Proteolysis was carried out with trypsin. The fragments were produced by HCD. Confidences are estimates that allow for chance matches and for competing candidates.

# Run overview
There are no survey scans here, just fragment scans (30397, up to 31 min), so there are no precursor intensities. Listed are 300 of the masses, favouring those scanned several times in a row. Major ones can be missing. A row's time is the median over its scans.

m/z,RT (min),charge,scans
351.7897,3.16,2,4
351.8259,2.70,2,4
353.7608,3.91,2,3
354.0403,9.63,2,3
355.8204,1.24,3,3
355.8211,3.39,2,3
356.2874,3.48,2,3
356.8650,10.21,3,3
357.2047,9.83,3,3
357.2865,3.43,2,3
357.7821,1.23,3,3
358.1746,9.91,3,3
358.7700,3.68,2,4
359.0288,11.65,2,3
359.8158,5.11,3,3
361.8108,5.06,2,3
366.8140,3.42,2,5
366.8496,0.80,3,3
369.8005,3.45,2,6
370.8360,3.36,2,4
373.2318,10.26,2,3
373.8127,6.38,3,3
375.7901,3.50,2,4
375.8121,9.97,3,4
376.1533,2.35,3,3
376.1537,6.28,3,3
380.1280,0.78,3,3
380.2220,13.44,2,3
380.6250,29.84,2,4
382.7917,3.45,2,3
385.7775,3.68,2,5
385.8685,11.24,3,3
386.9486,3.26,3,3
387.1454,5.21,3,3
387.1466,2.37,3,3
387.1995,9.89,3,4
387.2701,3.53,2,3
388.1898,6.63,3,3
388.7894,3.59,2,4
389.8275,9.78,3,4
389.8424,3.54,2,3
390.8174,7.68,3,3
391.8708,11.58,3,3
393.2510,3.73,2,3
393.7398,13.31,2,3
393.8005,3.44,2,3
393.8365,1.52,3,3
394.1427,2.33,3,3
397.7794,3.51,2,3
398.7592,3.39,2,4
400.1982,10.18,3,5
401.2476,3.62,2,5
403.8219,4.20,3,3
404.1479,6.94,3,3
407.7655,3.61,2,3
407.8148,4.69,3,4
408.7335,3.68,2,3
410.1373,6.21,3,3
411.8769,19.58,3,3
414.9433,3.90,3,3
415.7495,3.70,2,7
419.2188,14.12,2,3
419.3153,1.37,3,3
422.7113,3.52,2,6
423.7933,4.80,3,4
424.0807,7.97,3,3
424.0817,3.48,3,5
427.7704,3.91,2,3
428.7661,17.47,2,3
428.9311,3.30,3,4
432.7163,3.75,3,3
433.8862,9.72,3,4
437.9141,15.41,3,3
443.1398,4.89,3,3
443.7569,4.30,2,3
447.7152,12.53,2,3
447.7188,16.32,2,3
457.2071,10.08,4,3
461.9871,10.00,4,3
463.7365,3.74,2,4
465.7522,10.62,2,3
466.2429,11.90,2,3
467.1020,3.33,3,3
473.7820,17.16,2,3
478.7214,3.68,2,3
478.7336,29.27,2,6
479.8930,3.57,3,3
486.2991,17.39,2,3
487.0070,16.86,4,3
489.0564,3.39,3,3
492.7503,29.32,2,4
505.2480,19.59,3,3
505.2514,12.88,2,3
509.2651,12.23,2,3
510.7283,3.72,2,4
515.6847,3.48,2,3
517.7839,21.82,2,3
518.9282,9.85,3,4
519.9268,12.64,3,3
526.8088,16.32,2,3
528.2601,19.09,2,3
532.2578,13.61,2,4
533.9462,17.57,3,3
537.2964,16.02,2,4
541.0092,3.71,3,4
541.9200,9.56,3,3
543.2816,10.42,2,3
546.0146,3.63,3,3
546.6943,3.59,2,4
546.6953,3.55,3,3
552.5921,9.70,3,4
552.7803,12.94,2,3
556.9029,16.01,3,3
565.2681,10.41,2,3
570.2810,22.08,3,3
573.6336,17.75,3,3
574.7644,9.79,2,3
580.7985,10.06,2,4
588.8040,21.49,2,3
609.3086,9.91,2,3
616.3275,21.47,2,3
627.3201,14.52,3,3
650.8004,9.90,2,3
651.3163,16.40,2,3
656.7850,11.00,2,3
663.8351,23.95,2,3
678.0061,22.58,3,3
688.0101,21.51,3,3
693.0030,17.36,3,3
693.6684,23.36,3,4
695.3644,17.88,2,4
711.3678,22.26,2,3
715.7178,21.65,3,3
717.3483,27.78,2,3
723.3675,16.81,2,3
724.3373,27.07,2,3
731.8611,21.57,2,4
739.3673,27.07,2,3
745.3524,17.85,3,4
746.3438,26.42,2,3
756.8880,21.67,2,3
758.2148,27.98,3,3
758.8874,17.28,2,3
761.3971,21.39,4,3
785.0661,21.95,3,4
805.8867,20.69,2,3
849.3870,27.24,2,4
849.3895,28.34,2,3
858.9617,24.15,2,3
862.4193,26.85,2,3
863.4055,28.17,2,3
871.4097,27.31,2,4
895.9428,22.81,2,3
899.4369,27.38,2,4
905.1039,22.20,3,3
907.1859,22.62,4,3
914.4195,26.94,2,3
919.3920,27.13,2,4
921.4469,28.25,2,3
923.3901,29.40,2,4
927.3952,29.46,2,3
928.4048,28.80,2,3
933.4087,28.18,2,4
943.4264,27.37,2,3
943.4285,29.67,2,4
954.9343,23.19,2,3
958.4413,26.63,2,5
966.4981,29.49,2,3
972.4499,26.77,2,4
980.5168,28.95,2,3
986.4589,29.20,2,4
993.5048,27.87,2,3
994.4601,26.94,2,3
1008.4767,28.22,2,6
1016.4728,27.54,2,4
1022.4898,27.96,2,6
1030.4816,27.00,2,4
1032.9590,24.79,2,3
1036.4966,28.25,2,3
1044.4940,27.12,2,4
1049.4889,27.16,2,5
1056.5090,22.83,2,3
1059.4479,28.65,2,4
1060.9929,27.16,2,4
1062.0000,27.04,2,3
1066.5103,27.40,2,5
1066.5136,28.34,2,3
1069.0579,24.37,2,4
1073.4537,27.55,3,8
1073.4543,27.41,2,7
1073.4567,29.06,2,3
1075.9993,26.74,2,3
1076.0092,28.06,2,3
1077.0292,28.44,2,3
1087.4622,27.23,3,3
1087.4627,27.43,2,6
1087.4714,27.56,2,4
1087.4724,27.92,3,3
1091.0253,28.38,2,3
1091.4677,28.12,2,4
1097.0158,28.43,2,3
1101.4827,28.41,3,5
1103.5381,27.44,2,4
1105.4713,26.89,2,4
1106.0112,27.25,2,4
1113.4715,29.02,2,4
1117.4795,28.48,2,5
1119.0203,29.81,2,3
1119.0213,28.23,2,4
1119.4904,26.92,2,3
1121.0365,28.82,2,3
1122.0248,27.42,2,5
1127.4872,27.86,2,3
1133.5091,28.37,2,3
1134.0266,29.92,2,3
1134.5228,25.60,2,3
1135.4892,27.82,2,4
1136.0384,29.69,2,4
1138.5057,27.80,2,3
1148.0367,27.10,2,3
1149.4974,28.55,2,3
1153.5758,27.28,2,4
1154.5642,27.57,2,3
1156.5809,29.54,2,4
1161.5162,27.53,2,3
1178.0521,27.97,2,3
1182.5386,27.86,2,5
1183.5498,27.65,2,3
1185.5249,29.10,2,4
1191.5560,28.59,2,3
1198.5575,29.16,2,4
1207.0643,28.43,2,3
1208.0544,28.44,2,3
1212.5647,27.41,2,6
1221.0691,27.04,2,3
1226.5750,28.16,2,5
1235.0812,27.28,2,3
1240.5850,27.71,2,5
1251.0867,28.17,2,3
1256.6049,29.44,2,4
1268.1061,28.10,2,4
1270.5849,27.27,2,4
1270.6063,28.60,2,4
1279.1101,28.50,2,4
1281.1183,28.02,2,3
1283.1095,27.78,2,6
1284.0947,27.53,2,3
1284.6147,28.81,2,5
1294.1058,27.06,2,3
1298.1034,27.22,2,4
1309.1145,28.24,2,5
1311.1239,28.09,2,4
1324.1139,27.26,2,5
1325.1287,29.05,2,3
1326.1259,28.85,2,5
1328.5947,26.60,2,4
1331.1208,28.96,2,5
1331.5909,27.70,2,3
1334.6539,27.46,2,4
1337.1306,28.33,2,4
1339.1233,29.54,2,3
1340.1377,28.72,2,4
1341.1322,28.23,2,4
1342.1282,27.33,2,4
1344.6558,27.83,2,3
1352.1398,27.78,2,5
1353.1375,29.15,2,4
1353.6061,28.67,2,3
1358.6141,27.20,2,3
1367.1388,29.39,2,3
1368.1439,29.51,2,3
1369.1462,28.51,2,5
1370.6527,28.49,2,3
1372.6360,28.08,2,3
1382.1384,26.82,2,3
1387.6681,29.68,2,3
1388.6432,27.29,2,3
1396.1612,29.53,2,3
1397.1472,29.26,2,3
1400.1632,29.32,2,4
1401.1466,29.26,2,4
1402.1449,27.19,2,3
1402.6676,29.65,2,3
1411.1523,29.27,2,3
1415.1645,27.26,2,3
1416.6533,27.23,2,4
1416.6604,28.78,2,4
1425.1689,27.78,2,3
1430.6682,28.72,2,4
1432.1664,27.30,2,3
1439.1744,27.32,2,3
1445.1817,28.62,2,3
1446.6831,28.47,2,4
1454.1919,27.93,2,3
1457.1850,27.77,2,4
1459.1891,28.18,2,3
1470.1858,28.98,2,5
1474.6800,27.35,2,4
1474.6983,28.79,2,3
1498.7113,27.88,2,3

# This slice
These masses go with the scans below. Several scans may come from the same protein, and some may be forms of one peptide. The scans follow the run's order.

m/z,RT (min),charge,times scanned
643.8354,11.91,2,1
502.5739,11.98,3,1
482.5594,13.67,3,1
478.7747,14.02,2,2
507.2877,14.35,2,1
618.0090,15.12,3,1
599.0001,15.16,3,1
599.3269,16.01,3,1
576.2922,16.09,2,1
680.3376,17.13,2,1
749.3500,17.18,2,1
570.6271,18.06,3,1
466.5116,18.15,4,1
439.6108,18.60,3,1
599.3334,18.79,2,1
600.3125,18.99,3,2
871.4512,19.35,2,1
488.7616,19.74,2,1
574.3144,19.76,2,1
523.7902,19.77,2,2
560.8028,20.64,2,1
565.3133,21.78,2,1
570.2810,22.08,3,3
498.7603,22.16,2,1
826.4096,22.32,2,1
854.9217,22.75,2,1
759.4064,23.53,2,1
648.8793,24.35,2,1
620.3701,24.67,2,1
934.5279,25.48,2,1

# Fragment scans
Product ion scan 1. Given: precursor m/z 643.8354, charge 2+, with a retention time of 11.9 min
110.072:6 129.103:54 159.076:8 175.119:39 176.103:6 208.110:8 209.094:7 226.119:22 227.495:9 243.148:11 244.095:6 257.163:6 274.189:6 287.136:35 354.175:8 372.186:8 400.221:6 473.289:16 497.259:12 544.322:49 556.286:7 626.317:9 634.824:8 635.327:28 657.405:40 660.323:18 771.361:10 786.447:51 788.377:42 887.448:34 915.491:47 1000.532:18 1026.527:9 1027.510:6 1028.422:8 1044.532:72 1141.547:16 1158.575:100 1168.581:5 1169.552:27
Plausible peptides:
1. TGQLVQYGQHR	secure, 99%
Fragment ions:
175.119: y1+ +R
497.259: y4+ +GQH
660.323: y5+ +Y
788.377: y6+ +Q
887.448: y7+ +V
1000.532: y8+ +L
159.076: b2+ +TG
287.136: b3+ +Q
400.221: b4+ +L
771.361: y6-NH3+
556.286: y9-NH3++
1168.581: y10-NH3+
634.824: p-H2O++
635.327: p-NH3++
110.072: imm(H)

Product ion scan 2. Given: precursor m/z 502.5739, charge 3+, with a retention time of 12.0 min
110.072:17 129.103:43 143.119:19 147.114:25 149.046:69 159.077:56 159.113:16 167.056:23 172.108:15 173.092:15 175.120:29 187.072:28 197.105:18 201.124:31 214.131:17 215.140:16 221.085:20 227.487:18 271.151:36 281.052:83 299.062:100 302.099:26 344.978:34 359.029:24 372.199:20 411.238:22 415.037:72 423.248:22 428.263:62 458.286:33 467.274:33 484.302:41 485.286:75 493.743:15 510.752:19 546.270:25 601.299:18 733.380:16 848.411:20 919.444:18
Plausible peptides:
1. DADIATADAEKETR	secure, 99%
Fragment ions:
175.120: y1+ +R
733.380: y6+
848.411: y7+ +D
919.444: y8+ +A
510.752: y9++ +T
546.270: y10++ +A
187.072: b2+ +DA
302.099: b3+ +D
159.077: a2+

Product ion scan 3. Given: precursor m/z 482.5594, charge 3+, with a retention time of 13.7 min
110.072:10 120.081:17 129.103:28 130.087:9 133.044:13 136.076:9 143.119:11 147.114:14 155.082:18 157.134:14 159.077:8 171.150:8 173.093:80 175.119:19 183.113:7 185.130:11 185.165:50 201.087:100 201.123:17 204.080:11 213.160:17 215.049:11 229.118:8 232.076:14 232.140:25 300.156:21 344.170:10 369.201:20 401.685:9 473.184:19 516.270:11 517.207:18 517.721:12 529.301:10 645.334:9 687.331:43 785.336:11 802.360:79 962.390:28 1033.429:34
Plausible peptides:
1. AEVIAC[Carbamidomethyl]N[Deamidated]GNFHGR	secure, 99%
Fragment ions:
175.119: y1+ +R
232.140: y2+ +G
369.201: y3+ +H
516.270: y4+ +F
687.331: y6+ +GN
344.170: y6++
802.360: y7+ +N[Deamidated]
401.685: y7++
962.390: y8+ +C[Carbamidomethyl]
1033.429: y9+ +A
201.087: b2+ +AE
300.156: b3+ +V
785.336: y7-NH3+
473.184: y8-NH3++
173.093: a2+
157.134: int IA-CO
185.130: int IA
185.165: int VI-CO
201.123: int EV-CO
204.080: int AC[Carbamidomethyl]-CO
213.160: int VI
229.118: int EV
232.076: int AC[Carbamidomethyl]
110.072: imm(H)
120.081: imm(F)
133.044: imm(C(cam))

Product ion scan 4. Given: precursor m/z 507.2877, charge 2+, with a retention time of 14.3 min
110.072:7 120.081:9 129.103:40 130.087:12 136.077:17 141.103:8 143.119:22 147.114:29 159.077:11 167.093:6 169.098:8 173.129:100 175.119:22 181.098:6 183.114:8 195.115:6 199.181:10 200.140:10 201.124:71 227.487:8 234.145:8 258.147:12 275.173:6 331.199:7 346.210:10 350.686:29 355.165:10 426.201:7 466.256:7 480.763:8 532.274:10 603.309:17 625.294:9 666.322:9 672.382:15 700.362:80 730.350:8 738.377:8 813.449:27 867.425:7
Plausible peptides:
1. TVLPAE[Carbamidomethyl]AGAK	probable, 90%
Fragment ions:
147.114: y1+ +K
275.173: y3+ +GA
346.210: y4+ +A
532.274: y5+ +E[Carbamidomethyl]
603.309: y6+ +A
700.362: y7+ +P
350.686: y7++
813.449: y8+ +L
201.124: b2+ +TV
129.103: y1-H2O+
130.087: y1-NH3+
200.140: y2-H2O+
258.147: y3-NH3+
183.114: b2-H2O+
173.129: a2+
141.103: int PA-CO
169.098: int PA
355.165: int PAE[Carbamidomethyl]
426.201: int PAE[Carbamidomethyl]A

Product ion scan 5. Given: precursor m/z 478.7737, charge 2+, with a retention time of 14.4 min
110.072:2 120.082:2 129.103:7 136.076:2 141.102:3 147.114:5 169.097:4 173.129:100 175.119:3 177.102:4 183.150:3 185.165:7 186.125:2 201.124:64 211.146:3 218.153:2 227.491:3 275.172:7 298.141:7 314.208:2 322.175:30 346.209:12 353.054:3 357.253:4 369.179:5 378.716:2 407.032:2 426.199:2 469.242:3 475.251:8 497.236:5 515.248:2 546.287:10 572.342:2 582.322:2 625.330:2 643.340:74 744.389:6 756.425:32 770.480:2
Relative to scan 4, the neutral mass is about 57.03 Da lighter. The peaks in common include scan 4's b2+, y1+, y3+ and y4+. Shifted by that mass, divided by the ion's charge: that scan's y5+ to 475.251, y6+ to 546.287, y7+ to 643.340, y7++ to 322.175, y8+ to 756.425.
Plausible peptides:
1. TVLPAEAGAK	secure, 99%
Fragment ions:
147.114: y1+ +K
218.153: y2+ +A
275.172: y3+ +G
346.209: y4+ +A
475.251: y5+ +E
546.287: y6+ +A
643.340: y7+ +P
322.175: y7++
756.425: y8+ +L
378.716: y8++
201.124: b2+ +TV
314.208: b3+ +L
129.103: y1-H2O+
625.330: y7-H2O+
173.129: a2+
141.102: int PA-CO
169.097: int PA
183.150: int LP-CO
211.146: int LP
298.141: int PAE
369.179: int PAEA
426.199: int PAEAG
497.236: int PAEAGA

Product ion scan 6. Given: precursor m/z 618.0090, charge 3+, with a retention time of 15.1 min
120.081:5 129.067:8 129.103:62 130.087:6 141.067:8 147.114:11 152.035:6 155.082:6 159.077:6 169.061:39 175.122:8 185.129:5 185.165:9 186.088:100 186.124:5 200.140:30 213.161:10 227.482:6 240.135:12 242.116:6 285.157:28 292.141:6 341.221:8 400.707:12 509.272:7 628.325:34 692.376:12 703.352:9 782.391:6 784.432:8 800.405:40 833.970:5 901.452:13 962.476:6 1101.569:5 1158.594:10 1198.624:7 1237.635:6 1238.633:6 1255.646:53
Plausible peptides:
1. GQVLAKPGSITPH[Carbamidomethyl]TNFK	probable, 90%
Fragment ions:
147.114: y1+ +K
509.272: y4+ +TNF
703.352: y5+ +H[Carbamidomethyl]
800.405: y6+ +P
400.707: y6++
901.452: y7+ +T
1101.569: y9+ +SI
1158.594: y10+ +G
1255.646: y11+ +P
628.325: y11++
692.376: y12++ +K
784.432: y14++ +LA
833.970: y15++ +V
186.088: b2+ +GQ
285.157: b3+ +V
129.103: y1-H2O+
130.087: y1-NH3+
782.391: y6-H2O+
1237.635: y11-H2O+
169.061: b2-NH3+
155.082: int PG
185.129: int LA
185.165: int VL-CO
200.140: int AK
213.161: int VL
242.116: int PGS
292.141: int PH[Carbamidomethyl]
341.221: int QVL
120.081: imm(F)
1238.633: y11-H2O+ 13C

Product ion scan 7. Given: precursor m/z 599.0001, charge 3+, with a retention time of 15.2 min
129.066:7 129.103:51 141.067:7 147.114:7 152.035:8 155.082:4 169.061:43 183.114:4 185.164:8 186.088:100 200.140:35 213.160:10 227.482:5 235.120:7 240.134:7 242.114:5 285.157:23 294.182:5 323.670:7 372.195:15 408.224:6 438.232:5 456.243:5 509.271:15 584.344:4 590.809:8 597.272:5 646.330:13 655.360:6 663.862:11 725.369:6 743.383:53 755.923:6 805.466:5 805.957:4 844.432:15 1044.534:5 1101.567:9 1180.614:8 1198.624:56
Against scan 6, this peptide measures about 57.03 Da lighter. The peaks in common include that scan's b2+, b3+, y1+ and y4+. Moved by the same mass, divided by the ion's charge: that scan's y5+ to 646.330, y6+ to 743.383, y6++ to 372.195, y7+ to 844.432, y10+ to 1101.567.
Plausible peptides:
1. GQVLAKPGSITPHTNFK	secure, 99%
Fragment ions:
147.114: y1+ +K
294.182: y2+ +F
408.224: y3+ +N
509.271: y4+ +T
646.330: y5+ +H
323.670: y5++
743.383: y6+ +P
372.195: y6++
844.432: y7+ +T
1101.567: y10+ +GSI
1198.624: y11+ +P
663.862: y12++ +K
755.923: y14++ +LA
186.088: b2+ +GQ
285.157: b3+ +V
129.103: y1-H2O+
725.369: y6-H2O+
1180.614: y11-H2O+
590.809: y11-H2O++
169.061: b2-NH3+
155.082: int PG
185.164: int VL-CO
200.140: int AK
213.160: int VL
235.120: int PH
242.114: int PGS
456.243: int PGSIT

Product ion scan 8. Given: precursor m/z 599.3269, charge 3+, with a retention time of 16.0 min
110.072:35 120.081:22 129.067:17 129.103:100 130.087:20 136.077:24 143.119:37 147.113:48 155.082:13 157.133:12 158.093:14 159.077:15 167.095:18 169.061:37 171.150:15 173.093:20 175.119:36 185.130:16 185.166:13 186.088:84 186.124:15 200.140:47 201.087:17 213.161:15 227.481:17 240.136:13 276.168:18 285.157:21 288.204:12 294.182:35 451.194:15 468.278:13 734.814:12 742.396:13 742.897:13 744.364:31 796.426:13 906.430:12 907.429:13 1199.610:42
Relative to scan 7, the neutral mass is about 0.98 Da heavier. Recurring here: scan 7's b2+, b3+, y1+ and y2+. Moved by the same mass: scan 7's y6+ to 744.364, y11+ to 1199.610.
Plausible peptides:
1. GQVLAKPGSITPHTN[Deamidated]FK	probable, 90%
Fragment ions:
147.113: y1+ +K
294.182: y2+ +F
744.364: y6+
1199.610: y11+
186.088: b2+ +GQ
285.157: b3+ +V
129.103: y1-H2O+
130.087: y1-NH3+
169.061: b2-NH3+
742.897: b15-H2O++
158.093: a2+
155.082: int PG
157.133: int LA-CO
185.130: int LA
185.166: int VL-CO
200.140: int AK
213.161: int VL
451.194: int PHTN[Deamidated]
110.072: imm(H)
120.081: imm(F)

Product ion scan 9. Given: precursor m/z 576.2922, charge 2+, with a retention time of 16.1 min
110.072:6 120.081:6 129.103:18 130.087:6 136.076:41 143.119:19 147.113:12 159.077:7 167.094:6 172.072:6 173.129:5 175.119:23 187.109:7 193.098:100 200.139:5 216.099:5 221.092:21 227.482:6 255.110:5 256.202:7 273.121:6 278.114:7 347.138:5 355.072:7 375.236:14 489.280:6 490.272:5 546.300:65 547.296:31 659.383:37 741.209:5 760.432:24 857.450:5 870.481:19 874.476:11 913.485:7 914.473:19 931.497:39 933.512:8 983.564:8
Plausible peptides:
1. GYGNTLGNSLR	secure, 99%
Fragment ions:
175.119: y1+ +R
375.236: y3+ +SL
489.280: y4+ +N
546.300: y5+ +G
659.383: y6+ +L
760.432: y7+ +T
874.476: y8+ +N
931.497: y9+ +G
221.092: b2+ +GY
278.114: b3+ +G
857.450: y8-NH3+
913.485: y9-H2O+
914.473: y9-NH3+
193.098: a2+
172.072: int GN
216.099: int NT
255.110: int GNT-H2O
273.121: int GNT
136.076: imm(Y)

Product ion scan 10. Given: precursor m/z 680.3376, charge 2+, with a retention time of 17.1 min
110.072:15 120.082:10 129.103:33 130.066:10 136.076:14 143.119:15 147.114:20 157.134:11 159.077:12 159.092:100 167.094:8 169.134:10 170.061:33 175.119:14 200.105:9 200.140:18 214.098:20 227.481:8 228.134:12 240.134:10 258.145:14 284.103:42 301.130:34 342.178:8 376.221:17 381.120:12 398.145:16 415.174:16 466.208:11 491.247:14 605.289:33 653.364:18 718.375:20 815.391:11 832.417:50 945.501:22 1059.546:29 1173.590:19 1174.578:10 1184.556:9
Plausible peptides:
1. WNNININDTQK	secure, 99%
Fragment ions:
147.114: y1+ +K
376.221: y3+ +TQ
491.247: y4+ +D
605.289: y5+ +N
718.375: y6+ +I
832.417: y7+ +N
945.501: y8+ +I
1059.546: y9+ +N
1173.590: y10+ +N
301.130: b2+ +WN
415.174: b3+ +N
129.103: y1-H2O+
258.145: y2-NH3+
815.391: y7-NH3+
284.103: b2-NH3+
398.145: b3-NH3+
200.140: int NI-CO
228.134: int NI
342.178: int NNI
159.092: imm(W)

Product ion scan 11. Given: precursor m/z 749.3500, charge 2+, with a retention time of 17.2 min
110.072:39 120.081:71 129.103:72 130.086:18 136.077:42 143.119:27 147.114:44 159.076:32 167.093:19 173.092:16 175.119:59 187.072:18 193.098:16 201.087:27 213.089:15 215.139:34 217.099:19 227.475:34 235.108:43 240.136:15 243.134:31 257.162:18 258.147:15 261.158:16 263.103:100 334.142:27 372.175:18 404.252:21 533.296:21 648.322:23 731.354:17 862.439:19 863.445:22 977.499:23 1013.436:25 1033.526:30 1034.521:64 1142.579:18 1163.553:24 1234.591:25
Plausible peptides:
1. LEEISESYDGVEK	favoured, 65%
2. something else	outside chance, 35%
Fragment ions:
147.114: y1+ +K
1013.436: y9+
243.134: b2+ +LE
372.175: b3+ +E
129.103: y1-H2O+
130.086: y1-NH3+
258.147: y2-H2O+
215.139: a2+
136.077: imm(Y)

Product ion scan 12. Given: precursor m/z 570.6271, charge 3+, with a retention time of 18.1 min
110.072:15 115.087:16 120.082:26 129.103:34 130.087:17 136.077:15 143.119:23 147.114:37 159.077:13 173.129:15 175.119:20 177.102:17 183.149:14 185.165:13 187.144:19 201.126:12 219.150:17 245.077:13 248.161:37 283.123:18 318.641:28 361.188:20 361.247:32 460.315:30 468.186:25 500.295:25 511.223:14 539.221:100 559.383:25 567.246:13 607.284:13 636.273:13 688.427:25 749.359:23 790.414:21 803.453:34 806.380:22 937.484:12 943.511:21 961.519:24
Plausible peptides:
1. ADSHGAPLGTDEVVLTK	secure, 99%
Fragment ions:
147.114: y1+ +K
248.161: y2+ +T
361.247: y3+ +L
460.315: y4+ +V
559.383: y5+ +V
688.427: y6+ +E
803.453: y7+ +D
961.519: y9+ +GT
468.186: b5+
539.221: b6+ +A
636.273: b7+ +P
318.641: b7++
749.359: b8+ +L
806.380: b9+ +G
129.103: y1-H2O+
130.087: y1-NH3+
943.511: y9-H2O+
567.246: b12-H2O++
159.077: a2+
511.223: a6+
245.077: int DE
110.072: imm(H)

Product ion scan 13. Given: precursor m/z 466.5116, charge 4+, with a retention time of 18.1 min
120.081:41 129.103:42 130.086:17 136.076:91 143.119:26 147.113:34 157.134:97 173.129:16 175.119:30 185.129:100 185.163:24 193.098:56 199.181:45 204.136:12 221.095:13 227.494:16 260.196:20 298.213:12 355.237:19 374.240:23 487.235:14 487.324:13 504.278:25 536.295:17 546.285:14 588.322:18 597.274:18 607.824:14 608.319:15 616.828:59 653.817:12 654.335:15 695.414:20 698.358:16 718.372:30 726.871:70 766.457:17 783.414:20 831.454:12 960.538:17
Plausible peptides:
1. IAIIGYGSQGHAHALNLK	secure, 99%
Fragment ions:
147.113: y1+ +K
260.196: y2+ +L
374.240: y3+ +N
487.324: y4+ +L
695.414: y6+ +HA
766.457: y7+ +A
960.538: y9+ +GH
588.322: y11++ +SQ
616.828: y12++ +G
698.358: y13++ +Y
726.871: y14++ +G
783.414: y15++ +I
185.129: b2+ +IA
298.213: b3+ +I
129.103: y1-H2O+
130.086: y1-NH3+
607.824: y12-H2O++
608.319: y12-NH3++
157.134: a2+
136.076: imm(Y)

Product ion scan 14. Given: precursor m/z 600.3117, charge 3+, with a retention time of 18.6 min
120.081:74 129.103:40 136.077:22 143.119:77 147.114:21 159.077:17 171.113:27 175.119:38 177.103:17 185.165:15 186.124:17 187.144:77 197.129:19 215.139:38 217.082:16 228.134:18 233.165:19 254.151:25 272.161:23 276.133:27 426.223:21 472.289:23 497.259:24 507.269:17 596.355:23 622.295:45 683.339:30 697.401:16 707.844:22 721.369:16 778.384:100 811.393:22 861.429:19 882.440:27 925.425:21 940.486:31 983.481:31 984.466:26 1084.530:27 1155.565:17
Plausible peptides:
1. GITITSAATTAQWAGH[Carbamidomethyl]R	favoured, 75%
2. something else	outside chance, 25%
Fragment ions:
175.119: y1+ +R
426.223: y3+ +GH[Carbamidomethyl]
497.259: y4+ +A
683.339: y5+ +W
811.393: y6+ +Q
882.440: y7+ +A
983.481: y8+ +T
1084.530: y9+ +T
1155.565: y10+ +A
707.844: y13++ +TSA
171.113: b2+ +GI
272.161: b3+ +T
254.151: b3-H2O+
143.119: a2+

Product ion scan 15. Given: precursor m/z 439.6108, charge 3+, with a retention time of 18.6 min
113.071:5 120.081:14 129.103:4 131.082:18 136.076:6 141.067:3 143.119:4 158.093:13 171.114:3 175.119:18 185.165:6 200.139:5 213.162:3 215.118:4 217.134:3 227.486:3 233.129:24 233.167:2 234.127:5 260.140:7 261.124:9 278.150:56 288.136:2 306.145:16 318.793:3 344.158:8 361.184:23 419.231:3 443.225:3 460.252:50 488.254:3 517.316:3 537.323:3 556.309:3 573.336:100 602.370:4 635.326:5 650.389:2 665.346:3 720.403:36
Plausible peptides:
1. LGLAQALLHRPK	probable, 90%
Fragment ions:
537.323: y4+
517.316: y9++
602.370: y11++ +GL
171.114: b2+ +LG
129.103: y1-H2O+
650.389: b7-NH3+
143.119: a2+

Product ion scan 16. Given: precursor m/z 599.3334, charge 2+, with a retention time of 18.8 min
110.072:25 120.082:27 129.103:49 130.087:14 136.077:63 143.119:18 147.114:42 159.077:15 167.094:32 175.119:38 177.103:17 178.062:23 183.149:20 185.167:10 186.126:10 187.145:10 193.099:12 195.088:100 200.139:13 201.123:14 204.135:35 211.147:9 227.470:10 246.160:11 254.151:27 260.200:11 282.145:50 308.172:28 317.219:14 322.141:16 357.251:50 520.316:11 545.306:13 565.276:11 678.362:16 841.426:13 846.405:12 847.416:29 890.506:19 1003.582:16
Plausible peptides:
1. GHLAADIYPLK	secure, 99%
Fragment ions:
147.114: y1+ +K
260.200: y2+ +L
357.251: y3+ +P
520.316: y4+ +Y
890.506: y8+
1003.582: y9+ +L
195.088: b2+ +GH
308.172: b3+ +L
565.276: b6+ +AAD
678.362: b7+ +I
841.426: b8+ +Y
129.103: y1-H2O+
130.087: y1-NH3+
167.094: a2+
183.149: int PL-CO
211.147: int PL
110.072: imm(H)
136.077: imm(Y)

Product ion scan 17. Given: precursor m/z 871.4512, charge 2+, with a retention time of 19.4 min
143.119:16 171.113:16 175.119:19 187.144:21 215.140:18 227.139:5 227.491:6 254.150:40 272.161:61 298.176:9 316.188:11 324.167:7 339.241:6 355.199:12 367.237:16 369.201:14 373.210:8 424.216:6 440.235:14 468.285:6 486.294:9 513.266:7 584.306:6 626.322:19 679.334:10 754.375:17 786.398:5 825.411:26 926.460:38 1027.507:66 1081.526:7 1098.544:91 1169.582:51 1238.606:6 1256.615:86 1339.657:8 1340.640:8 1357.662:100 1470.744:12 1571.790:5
Plausible peptides:
1. GITITSAATTAQWAGHR	secure, 99%
Fragment ions:
175.119: y1+ +R
369.201: y3+ +GH
440.235: y4+ +A
626.322: y5+ +W
754.375: y6+ +Q
825.411: y7+ +A
926.460: y8+ +T
1027.507: y9+ +T
1098.544: y10+ +A
1169.582: y11+ +A
1256.615: y12+ +S
1357.662: y13+ +T
679.334: y13++
1470.744: y14+ +I
1571.790: y15+ +T
786.398: y15++
171.113: b2+ +GI
272.161: b3+ +T
486.294: b5+ +IT
1081.526: y10-NH3+
1238.606: y12-H2O+
1339.657: y13-H2O+
1340.640: y13-NH3+
254.150: b3-H2O+
367.237: b4-H2O+
468.285: b5-H2O+
143.119: a2+
187.144: int IT-CO
215.140: int IT
298.176: int TIT-H2O
316.188: int TIT
373.210: int ITSA

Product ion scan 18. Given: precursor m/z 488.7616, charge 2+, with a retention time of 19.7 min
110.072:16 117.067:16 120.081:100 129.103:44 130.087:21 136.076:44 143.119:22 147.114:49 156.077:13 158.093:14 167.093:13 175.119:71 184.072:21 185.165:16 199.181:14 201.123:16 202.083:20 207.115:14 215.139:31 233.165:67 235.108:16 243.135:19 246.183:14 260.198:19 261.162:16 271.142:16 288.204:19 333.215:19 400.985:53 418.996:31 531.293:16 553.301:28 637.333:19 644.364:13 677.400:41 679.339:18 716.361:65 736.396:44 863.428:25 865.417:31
Plausible peptides:
1. LFYGYSVK	secure, 99%
Fragment ions:
147.114: y1+ +K
246.183: y2+ +V
333.215: y3+ +S
553.301: y5+ +GY
716.361: y6+ +Y
863.428: y7+ +F
261.162: b2+ +LF
129.103: y1-H2O+
130.087: y1-NH3+
233.165: a2+
120.081: imm(F)
136.076: imm(Y)

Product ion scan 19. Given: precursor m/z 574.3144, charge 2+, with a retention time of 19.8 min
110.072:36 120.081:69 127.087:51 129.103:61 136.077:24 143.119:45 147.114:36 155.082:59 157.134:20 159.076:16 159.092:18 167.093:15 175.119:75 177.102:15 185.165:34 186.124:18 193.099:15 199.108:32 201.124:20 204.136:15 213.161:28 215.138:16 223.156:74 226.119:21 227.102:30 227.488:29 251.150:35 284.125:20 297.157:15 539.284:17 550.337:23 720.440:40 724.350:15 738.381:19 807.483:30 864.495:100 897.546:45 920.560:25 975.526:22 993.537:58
Plausible peptides:
1. GPEGSGLLYVR	probable, 90%
Fragment ions:
175.119: y1+ +R
550.337: y4+ +LYV
720.440: y6+ +GL
864.495: y8+ +GS
993.537: y9+ +E
155.082: b2+ +GP
284.125: b3+ +E
975.526: y9-H2O+
127.087: a2+
136.077: imm(Y)

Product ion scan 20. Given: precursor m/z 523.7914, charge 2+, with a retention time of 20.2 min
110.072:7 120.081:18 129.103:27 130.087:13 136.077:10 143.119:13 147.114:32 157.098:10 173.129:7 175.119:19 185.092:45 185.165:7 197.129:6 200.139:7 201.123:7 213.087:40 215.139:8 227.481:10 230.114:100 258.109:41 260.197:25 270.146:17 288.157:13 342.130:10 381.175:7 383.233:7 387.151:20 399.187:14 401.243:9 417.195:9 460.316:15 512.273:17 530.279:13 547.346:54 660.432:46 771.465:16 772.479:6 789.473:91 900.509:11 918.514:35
Plausible peptides:
1. [Carbamidomethyl]-AEEISSLIK	favoured, 75%
2. AE[Carbamidomethyl]EISSLIK	outside chance, 5%
3. something else	outside chance, 20%
The site of the modification is ambiguous.
Fragment ions under the best match:
147.114: y1+ +K
260.197: y2+ +I
460.316: y4+ +SL
547.346: y5+ +S
660.432: y6+ +I
789.473: y7+ +E
918.514: y8+ +E
258.109: b2+ +[Carbamidomethyl]-AE
387.151: b3+ +E
129.103: y1-H2O+
130.087: y1-NH3+
771.465: y7-H2O+
900.509: y8-H2O+
230.114: a2+
173.129: int IS-CO
201.123: int IS
270.146: int ISS-H2O
288.157: int ISS
401.243: int ISSL

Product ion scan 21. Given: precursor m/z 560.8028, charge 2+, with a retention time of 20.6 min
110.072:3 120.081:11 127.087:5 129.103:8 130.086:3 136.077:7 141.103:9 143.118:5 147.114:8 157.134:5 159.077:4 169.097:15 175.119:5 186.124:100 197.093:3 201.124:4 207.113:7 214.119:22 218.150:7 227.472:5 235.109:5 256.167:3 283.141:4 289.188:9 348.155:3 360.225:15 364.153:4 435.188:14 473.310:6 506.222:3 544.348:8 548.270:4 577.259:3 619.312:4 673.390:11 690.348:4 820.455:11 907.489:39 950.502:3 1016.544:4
Plausible peptides:
1. NVSFEAIAAAK	secure, 99%
Fragment ions:
147.114: y1+ +K
218.150: y2+ +A
289.188: y3+ +A
360.225: y4+ +A
473.310: y5+ +I
544.348: y6+ +A
673.390: y7+ +E
820.455: y8+ +F
907.489: y9+ +S
214.119: b2+ +NV
577.259: b5+ +SFE
129.103: y1-H2O+
130.086: y1-NH3+
201.124: y2-NH3+
197.093: b2-NH3+
283.141: b3-H2O+
186.124: a2+
207.113: int SF-CO
235.109: int SF
256.167: int AIA
348.155: int FEA
364.153: int SFE
435.188: int SFEA
120.081: imm(F)

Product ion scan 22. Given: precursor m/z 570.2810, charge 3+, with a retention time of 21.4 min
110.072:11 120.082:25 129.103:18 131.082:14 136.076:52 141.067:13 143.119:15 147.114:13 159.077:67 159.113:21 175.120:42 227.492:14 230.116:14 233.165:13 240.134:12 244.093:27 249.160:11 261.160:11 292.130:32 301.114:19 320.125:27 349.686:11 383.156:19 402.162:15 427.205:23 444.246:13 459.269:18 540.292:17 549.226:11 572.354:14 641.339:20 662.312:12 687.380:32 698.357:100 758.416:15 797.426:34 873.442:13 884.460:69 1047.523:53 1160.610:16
Plausible peptides:
1. TGAD[Carbamidomethyl]FLYSVGTLHDR	favoured, 65%
2. [Carbamidomethyl]-TGADFLYSVGTLHDR	outside chance, 20%
The site of the modification is ambiguous.
Fragment ions under the best match:
175.120: y1+ +R
427.205: y3+ +HD
540.292: y4+ +L
641.339: y5+ +T
698.357: y6+ +G
349.686: y6++
797.426: y7+ +V
884.460: y8+ +S
1047.523: y9+ +Y
1160.610: y10+ +L
159.077: b2+ +TG
230.116: b3+ +A
402.162: b4+ +D[Carbamidomethyl]
549.226: b5+ +F
662.312: b6+ +L
141.067: b2-H2O+
131.082: a2+
233.165: int FL-CO
244.093: int AD[Carbamidomethyl]
261.160: int FL
292.130: int D[Carbamidomethyl]F-CO
301.114: int GAD[Carbamidomethyl]
320.125: int D[Carbamidomethyl]F
110.072: imm(H)
120.082: imm(F)
136.076: imm(Y)

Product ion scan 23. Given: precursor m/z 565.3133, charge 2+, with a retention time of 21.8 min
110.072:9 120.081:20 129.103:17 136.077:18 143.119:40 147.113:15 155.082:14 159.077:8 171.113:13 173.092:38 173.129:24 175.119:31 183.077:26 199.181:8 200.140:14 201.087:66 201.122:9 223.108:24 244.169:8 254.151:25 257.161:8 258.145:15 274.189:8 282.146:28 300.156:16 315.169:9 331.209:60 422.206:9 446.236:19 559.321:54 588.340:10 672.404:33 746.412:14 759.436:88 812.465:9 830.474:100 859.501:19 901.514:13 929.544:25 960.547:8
Plausible peptides:
1. EAVASIIDGVR	secure, 99%
Fragment ions:
175.119: y1+ +R
274.189: y2+ +V
331.209: y3+ +G
446.236: y4+ +D
559.321: y5+ +I
672.404: y6+ +I
759.436: y7+ +S
830.474: y8+ +A
929.544: y9+ +V
201.087: b2+ +EA
300.156: b3+ +V
257.161: y2-NH3+
812.465: y8-H2O+
183.077: b2-H2O+
282.146: b3-H2O+
173.092: a2+
143.119: int AV-CO
159.077: int AS
171.113: int AV
173.129: int SI-CO
201.122: int SI
258.145: int VAS

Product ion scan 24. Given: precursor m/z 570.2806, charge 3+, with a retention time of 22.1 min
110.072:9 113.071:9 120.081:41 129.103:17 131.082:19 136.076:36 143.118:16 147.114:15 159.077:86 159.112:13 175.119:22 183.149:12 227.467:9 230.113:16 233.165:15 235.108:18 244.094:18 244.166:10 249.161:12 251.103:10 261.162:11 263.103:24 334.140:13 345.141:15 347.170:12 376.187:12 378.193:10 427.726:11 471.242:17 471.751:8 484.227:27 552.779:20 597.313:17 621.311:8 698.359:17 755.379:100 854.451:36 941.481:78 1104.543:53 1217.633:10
Plausible peptides:
1. TGADFLYSVGTLHD[Carbamidomethyl]R	favoured, 80%
2. TGADFLYSVGTLH[Carbamidomethyl]DR	outside chance, 5%
The site of the modification is ambiguous.
Fragment ions under the best match:
175.119: y1+ +R
347.170: y2+ +D[Carbamidomethyl]
484.227: y3+ +H
597.313: y4+ +L
698.359: y5+ +T
755.379: y6+ +G
378.193: y6++
854.451: y7+ +V
427.726: y7++
941.481: y8+ +S
471.242: y8++
1104.543: y9+ +Y
552.779: y9++
1217.633: y10+ +L
159.077: b2+ +TG
230.113: b3+ +A
345.141: b4+ +D
131.082: a2+
233.165: int FL-CO
235.108: int DF-CO
244.094: int GAD
251.103: int YS
261.162: int FL
263.103: int DF
334.140: int ADF
376.187: int DFL
110.072: imm(H)
120.081: imm(F)
136.076: imm(Y)

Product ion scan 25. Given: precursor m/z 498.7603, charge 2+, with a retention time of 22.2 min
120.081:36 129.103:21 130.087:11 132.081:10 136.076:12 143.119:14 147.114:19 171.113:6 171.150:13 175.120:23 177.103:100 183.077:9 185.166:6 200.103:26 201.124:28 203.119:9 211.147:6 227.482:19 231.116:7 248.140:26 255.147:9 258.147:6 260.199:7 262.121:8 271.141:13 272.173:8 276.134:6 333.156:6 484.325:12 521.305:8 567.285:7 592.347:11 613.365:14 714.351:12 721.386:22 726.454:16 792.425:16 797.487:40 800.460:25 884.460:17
Plausible peptides:
1. [Carbamidomethyl]-FAEAFNIK	probable, 85%
2. something else	outside chance, 15%
Fragment ions:
147.114: y1+ +K
260.199: y2+ +I
521.305: y4+ +FN
592.347: y5+ +A
721.386: y6+ +E
792.425: y7+ +A
276.134: b2+ +[Carbamidomethyl]-FA
129.103: y1-H2O+
130.087: y1-NH3+
177.103: a1+
248.140: a2+
333.156: int AFN
120.081: imm(F)

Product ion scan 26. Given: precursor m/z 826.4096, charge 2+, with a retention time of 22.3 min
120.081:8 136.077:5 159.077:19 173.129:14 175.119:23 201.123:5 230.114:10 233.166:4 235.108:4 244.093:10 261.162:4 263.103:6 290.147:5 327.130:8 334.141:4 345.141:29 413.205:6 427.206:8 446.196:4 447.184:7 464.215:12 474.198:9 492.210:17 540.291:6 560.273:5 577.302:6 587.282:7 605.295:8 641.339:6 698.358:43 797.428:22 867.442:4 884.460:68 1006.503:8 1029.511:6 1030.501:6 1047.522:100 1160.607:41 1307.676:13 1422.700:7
Plausible peptides:
1. TGADFLYSVGTLHDR	secure, 99%
Fragment ions:
175.119: y1+ +R
290.147: y2+ +D
427.206: y3+ +H
540.291: y4+ +L
641.339: y5+ +T
698.358: y6+ +G
797.428: y7+ +V
884.460: y8+ +S
1047.522: y9+ +Y
1160.607: y10+ +L
1307.676: y11+ +F
1422.700: y12+ +D
159.077: b2+ +TG
230.114: b3+ +A
345.141: b4+ +D
492.210: b5+ +F
605.295: b6+ +L
1029.511: y9-H2O+
1030.501: y9-NH3+
327.130: b4-H2O+
474.198: b5-H2O+
587.282: b6-H2O+
464.215: a5+
577.302: a6+
233.166: int FL-CO
235.108: int DF-CO
244.093: int GAD
261.162: int FL
263.103: int DF
334.141: int ADF
120.081: imm(F)
136.077: imm(Y)

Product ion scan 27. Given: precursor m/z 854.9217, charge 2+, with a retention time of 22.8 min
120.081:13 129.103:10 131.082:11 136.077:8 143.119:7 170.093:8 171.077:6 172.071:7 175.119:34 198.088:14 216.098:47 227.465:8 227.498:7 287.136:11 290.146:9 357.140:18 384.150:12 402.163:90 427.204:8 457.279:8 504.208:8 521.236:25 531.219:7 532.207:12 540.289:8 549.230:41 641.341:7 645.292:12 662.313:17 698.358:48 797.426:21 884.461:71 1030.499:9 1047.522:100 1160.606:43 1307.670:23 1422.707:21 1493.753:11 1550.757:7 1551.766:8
Relative to scan 26, the neutral mass is about 57.02 Da heavier. Recurring here: that scan's y5+, y6+, y7+, y8+, y9+, y10+, y11+ and y12+. Moved by the same mass: that scan's b2+ to 216.098, b3+ to 287.136, b4+ to 402.163, b5+ to 549.230, b6+ to 662.313.
Plausible peptides:
1. [Carbamidomethyl]-TGADFLYSVGTLHDR	probable, 85%
2. something else	outside chance, 15%
Fragment ions:
175.119: y1+ +R
290.146: y2+ +D
427.204: y3+ +H
540.289: y4+ +L
641.341: y5+ +T
698.358: y6+ +G
797.426: y7+ +V
884.461: y8+ +S
1047.522: y9+ +Y
1160.606: y10+ +L
1307.670: y11+ +F
1422.707: y12+ +D
1493.753: y13+ +A
1550.757: y14+ +G
216.098: b2+ +[Carbamidomethyl]-TG
287.136: b3+ +A
402.163: b4+ +D
549.230: b5+ +F
662.313: b6+ +L
1030.499: y9-NH3+
198.088: b2-H2O+
384.150: b4-H2O+
531.219: b5-H2O+
131.082: a1+
521.236: a5+
120.081: imm(F)
136.077: imm(Y)
1551.766: y14+ 13C

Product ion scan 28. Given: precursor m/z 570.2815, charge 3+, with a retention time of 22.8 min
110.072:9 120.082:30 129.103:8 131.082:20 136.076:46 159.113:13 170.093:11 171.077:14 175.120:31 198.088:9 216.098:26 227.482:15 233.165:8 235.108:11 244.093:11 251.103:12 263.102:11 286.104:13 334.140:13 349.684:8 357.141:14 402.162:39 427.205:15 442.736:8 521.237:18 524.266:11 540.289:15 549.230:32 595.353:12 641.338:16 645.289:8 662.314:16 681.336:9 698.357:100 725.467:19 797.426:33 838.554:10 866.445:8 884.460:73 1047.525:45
Same neutral mass as scan 27, at another charge and at about the same time. Recurring here: scan 27's y1+, y3+, y4+, y5+, y6+, y7+, y8+ and y9+.
Plausible peptides:
1. [Carbamidomethyl]-TGADFLYSVGTLHDR	favoured, 75%
2. something else	outside chance, 25%
Fragment ions:
175.120: y1+ +R
427.205: y3+ +HD
540.289: y4+ +L
641.338: y5+ +T
698.357: y6+ +G
349.684: y6++
797.426: y7+ +V
884.460: y8+ +S
442.736: y8++
1047.525: y9+ +Y
524.266: y9++
216.098: b2+ +[Carbamidomethyl]-TG
402.162: b4+ +AD
549.230: b5+ +F
662.314: b6+ +L
681.336: y6-NH3+
866.445: y8-H2O+
198.088: b2-H2O+
131.082: a1+
521.237: a5+
235.108: int DF-CO
244.093: int GAD
251.103: int YS
263.102: int DF
334.140: int ADF
110.072: imm(H)
120.082: imm(F)
136.076: imm(Y)

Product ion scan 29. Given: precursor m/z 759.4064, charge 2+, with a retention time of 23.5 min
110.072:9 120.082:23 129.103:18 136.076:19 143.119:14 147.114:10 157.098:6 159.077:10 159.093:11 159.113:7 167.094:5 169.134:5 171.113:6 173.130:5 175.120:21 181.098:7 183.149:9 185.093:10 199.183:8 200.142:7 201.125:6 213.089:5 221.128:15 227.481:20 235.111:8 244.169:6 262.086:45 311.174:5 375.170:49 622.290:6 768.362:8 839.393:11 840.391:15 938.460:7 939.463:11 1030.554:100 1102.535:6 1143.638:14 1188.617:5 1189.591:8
Plausible peptides:
1. M[Oxidation]NLIPTVIEQTSR	probable, 90%
Fragment ions:
175.120: y1+ +R
1030.554: y9+
1143.638: y10+ +I
262.086: b2+ +M[Oxidation]N
375.170: b3+ +L
311.174: b3-CH4SO+
173.130: int TV-CO
201.125: int TV

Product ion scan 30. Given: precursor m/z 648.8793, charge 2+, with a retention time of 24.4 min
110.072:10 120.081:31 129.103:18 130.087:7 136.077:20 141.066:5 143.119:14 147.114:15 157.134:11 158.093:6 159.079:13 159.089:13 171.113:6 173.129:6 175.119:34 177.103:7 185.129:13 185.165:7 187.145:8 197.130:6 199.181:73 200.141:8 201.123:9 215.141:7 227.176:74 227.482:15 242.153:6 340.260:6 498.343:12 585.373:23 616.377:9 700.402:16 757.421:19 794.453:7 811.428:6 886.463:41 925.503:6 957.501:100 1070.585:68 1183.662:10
Plausible peptides:
1. ILIAED[Carbamidomethyl]SPLLR	uncertain, 50%
2. ILIAE[Carbamidomethyl]DSPLLR	outside chance, 20%
3. something else	outside chance, 30%
The site of the modification is ambiguous.
Fragment ions under the best match:
175.119: y1+ +R
498.343: y4+ +PLL
585.373: y5+ +S
757.421: y6+ +D[Carbamidomethyl]
886.463: y7+ +E
957.501: y8+ +A
1070.585: y9+ +I
1183.662: y10+ +L
227.176: b2+ +IL
340.260: b3+ +I
158.093: y1-NH3+
199.181: a2+
157.134: int IA-CO
185.129: int IA

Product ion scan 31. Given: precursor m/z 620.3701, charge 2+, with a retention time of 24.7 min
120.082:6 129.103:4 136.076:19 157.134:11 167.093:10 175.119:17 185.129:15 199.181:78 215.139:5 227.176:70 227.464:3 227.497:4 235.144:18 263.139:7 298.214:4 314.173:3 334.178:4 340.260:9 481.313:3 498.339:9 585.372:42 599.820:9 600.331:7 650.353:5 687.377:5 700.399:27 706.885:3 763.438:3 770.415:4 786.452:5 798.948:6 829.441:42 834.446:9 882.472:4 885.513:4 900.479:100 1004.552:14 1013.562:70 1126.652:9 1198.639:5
Plausible peptides:
1. ILIAEDSPLLR	secure, 99%
Fragment ions:
175.119: y1+ +R
498.339: y4+ +PLL
585.372: y5+ +S
700.399: y6+ +D
829.441: y7+ +E
900.479: y8+ +A
1013.562: y9+ +I
1126.652: y10+ +L
227.176: b2+ +IL
340.260: b3+ +I
481.313: y4-NH3+
882.472: y8-H2O+
199.181: a2+
157.134: int IA-CO
185.129: int IA
298.214: int LIA
314.173: int IAE

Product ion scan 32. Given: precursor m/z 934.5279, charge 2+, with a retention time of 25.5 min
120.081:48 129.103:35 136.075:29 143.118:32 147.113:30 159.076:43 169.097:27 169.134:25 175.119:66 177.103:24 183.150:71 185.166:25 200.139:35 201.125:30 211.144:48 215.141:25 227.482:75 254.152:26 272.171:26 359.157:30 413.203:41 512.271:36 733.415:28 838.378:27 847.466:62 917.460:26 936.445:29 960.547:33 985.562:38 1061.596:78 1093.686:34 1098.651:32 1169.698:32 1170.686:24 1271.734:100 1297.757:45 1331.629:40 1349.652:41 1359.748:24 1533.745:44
Plausible peptides:
1. LSAEAVQAINALAEAGIVK	probable, 90%
Fragment ions:
147.113: y1+ +K
985.562: y10+
1098.651: y11+ +I
1169.698: y12+ +A
1297.757: y13+ +Q
201.125: b2+ +LS
129.103: y1-H2O+
254.152: b3-H2O+

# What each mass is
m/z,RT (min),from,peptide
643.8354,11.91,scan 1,TGQLVQYGQHR
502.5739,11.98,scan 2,DADIATADAEKETR
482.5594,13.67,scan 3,AEVIAC[Carbamidomethyl]N[Deamidated]GNFHGR
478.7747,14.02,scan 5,TVLPAEAGAK
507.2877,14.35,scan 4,TVLPAE[Carbamidomethyl]AGAK
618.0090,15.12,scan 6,GQVLAKPGSITPH[Carbamidomethyl]TNFK
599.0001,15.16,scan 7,GQVLAKPGSITPHTNFK
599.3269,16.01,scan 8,GQVLAKPGSITPHTN[Deamidated]FK
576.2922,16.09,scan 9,GYGNTLGNSLR
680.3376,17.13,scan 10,WNNININDTQK
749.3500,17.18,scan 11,LEEISESYDGVEK (uncertain)
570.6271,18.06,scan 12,ADSHGAPLGTDEVVLTK
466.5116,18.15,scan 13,IAIIGYGSQGHAHALNLK
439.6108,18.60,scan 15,LGLAQALLHRPK
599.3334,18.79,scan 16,GHLAADIYPLK
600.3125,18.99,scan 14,GITITSAATTAQWAGH[Carbamidomethyl]R (uncertain)
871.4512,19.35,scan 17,GITITSAATTAQWAGHR
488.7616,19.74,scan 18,LFYGYSVK
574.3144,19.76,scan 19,GPEGSGLLYVR
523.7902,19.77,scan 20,[Carbamidomethyl]-AEEISSLIK (uncertain)
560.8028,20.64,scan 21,NVSFEAIAAAK
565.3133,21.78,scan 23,EAVASIIDGVR
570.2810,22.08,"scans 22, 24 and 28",TGADFLYSVGTLHD[Carbamidomethyl]R (site uncertain)
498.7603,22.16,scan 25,[Carbamidomethyl]-FAEAFNIK
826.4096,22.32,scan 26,TGADFLYSVGTLHDR
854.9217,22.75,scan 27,[Carbamidomethyl]-TGADFLYSVGTLHDR
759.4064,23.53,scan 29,M[Oxidation]NLIPTVIEQTSR
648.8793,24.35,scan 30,ILIAED[Carbamidomethyl]SPLLR (uncertain)
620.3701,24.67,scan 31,ILIAEDSPLLR
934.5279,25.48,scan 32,LSAEAVQAINALAEAGIVK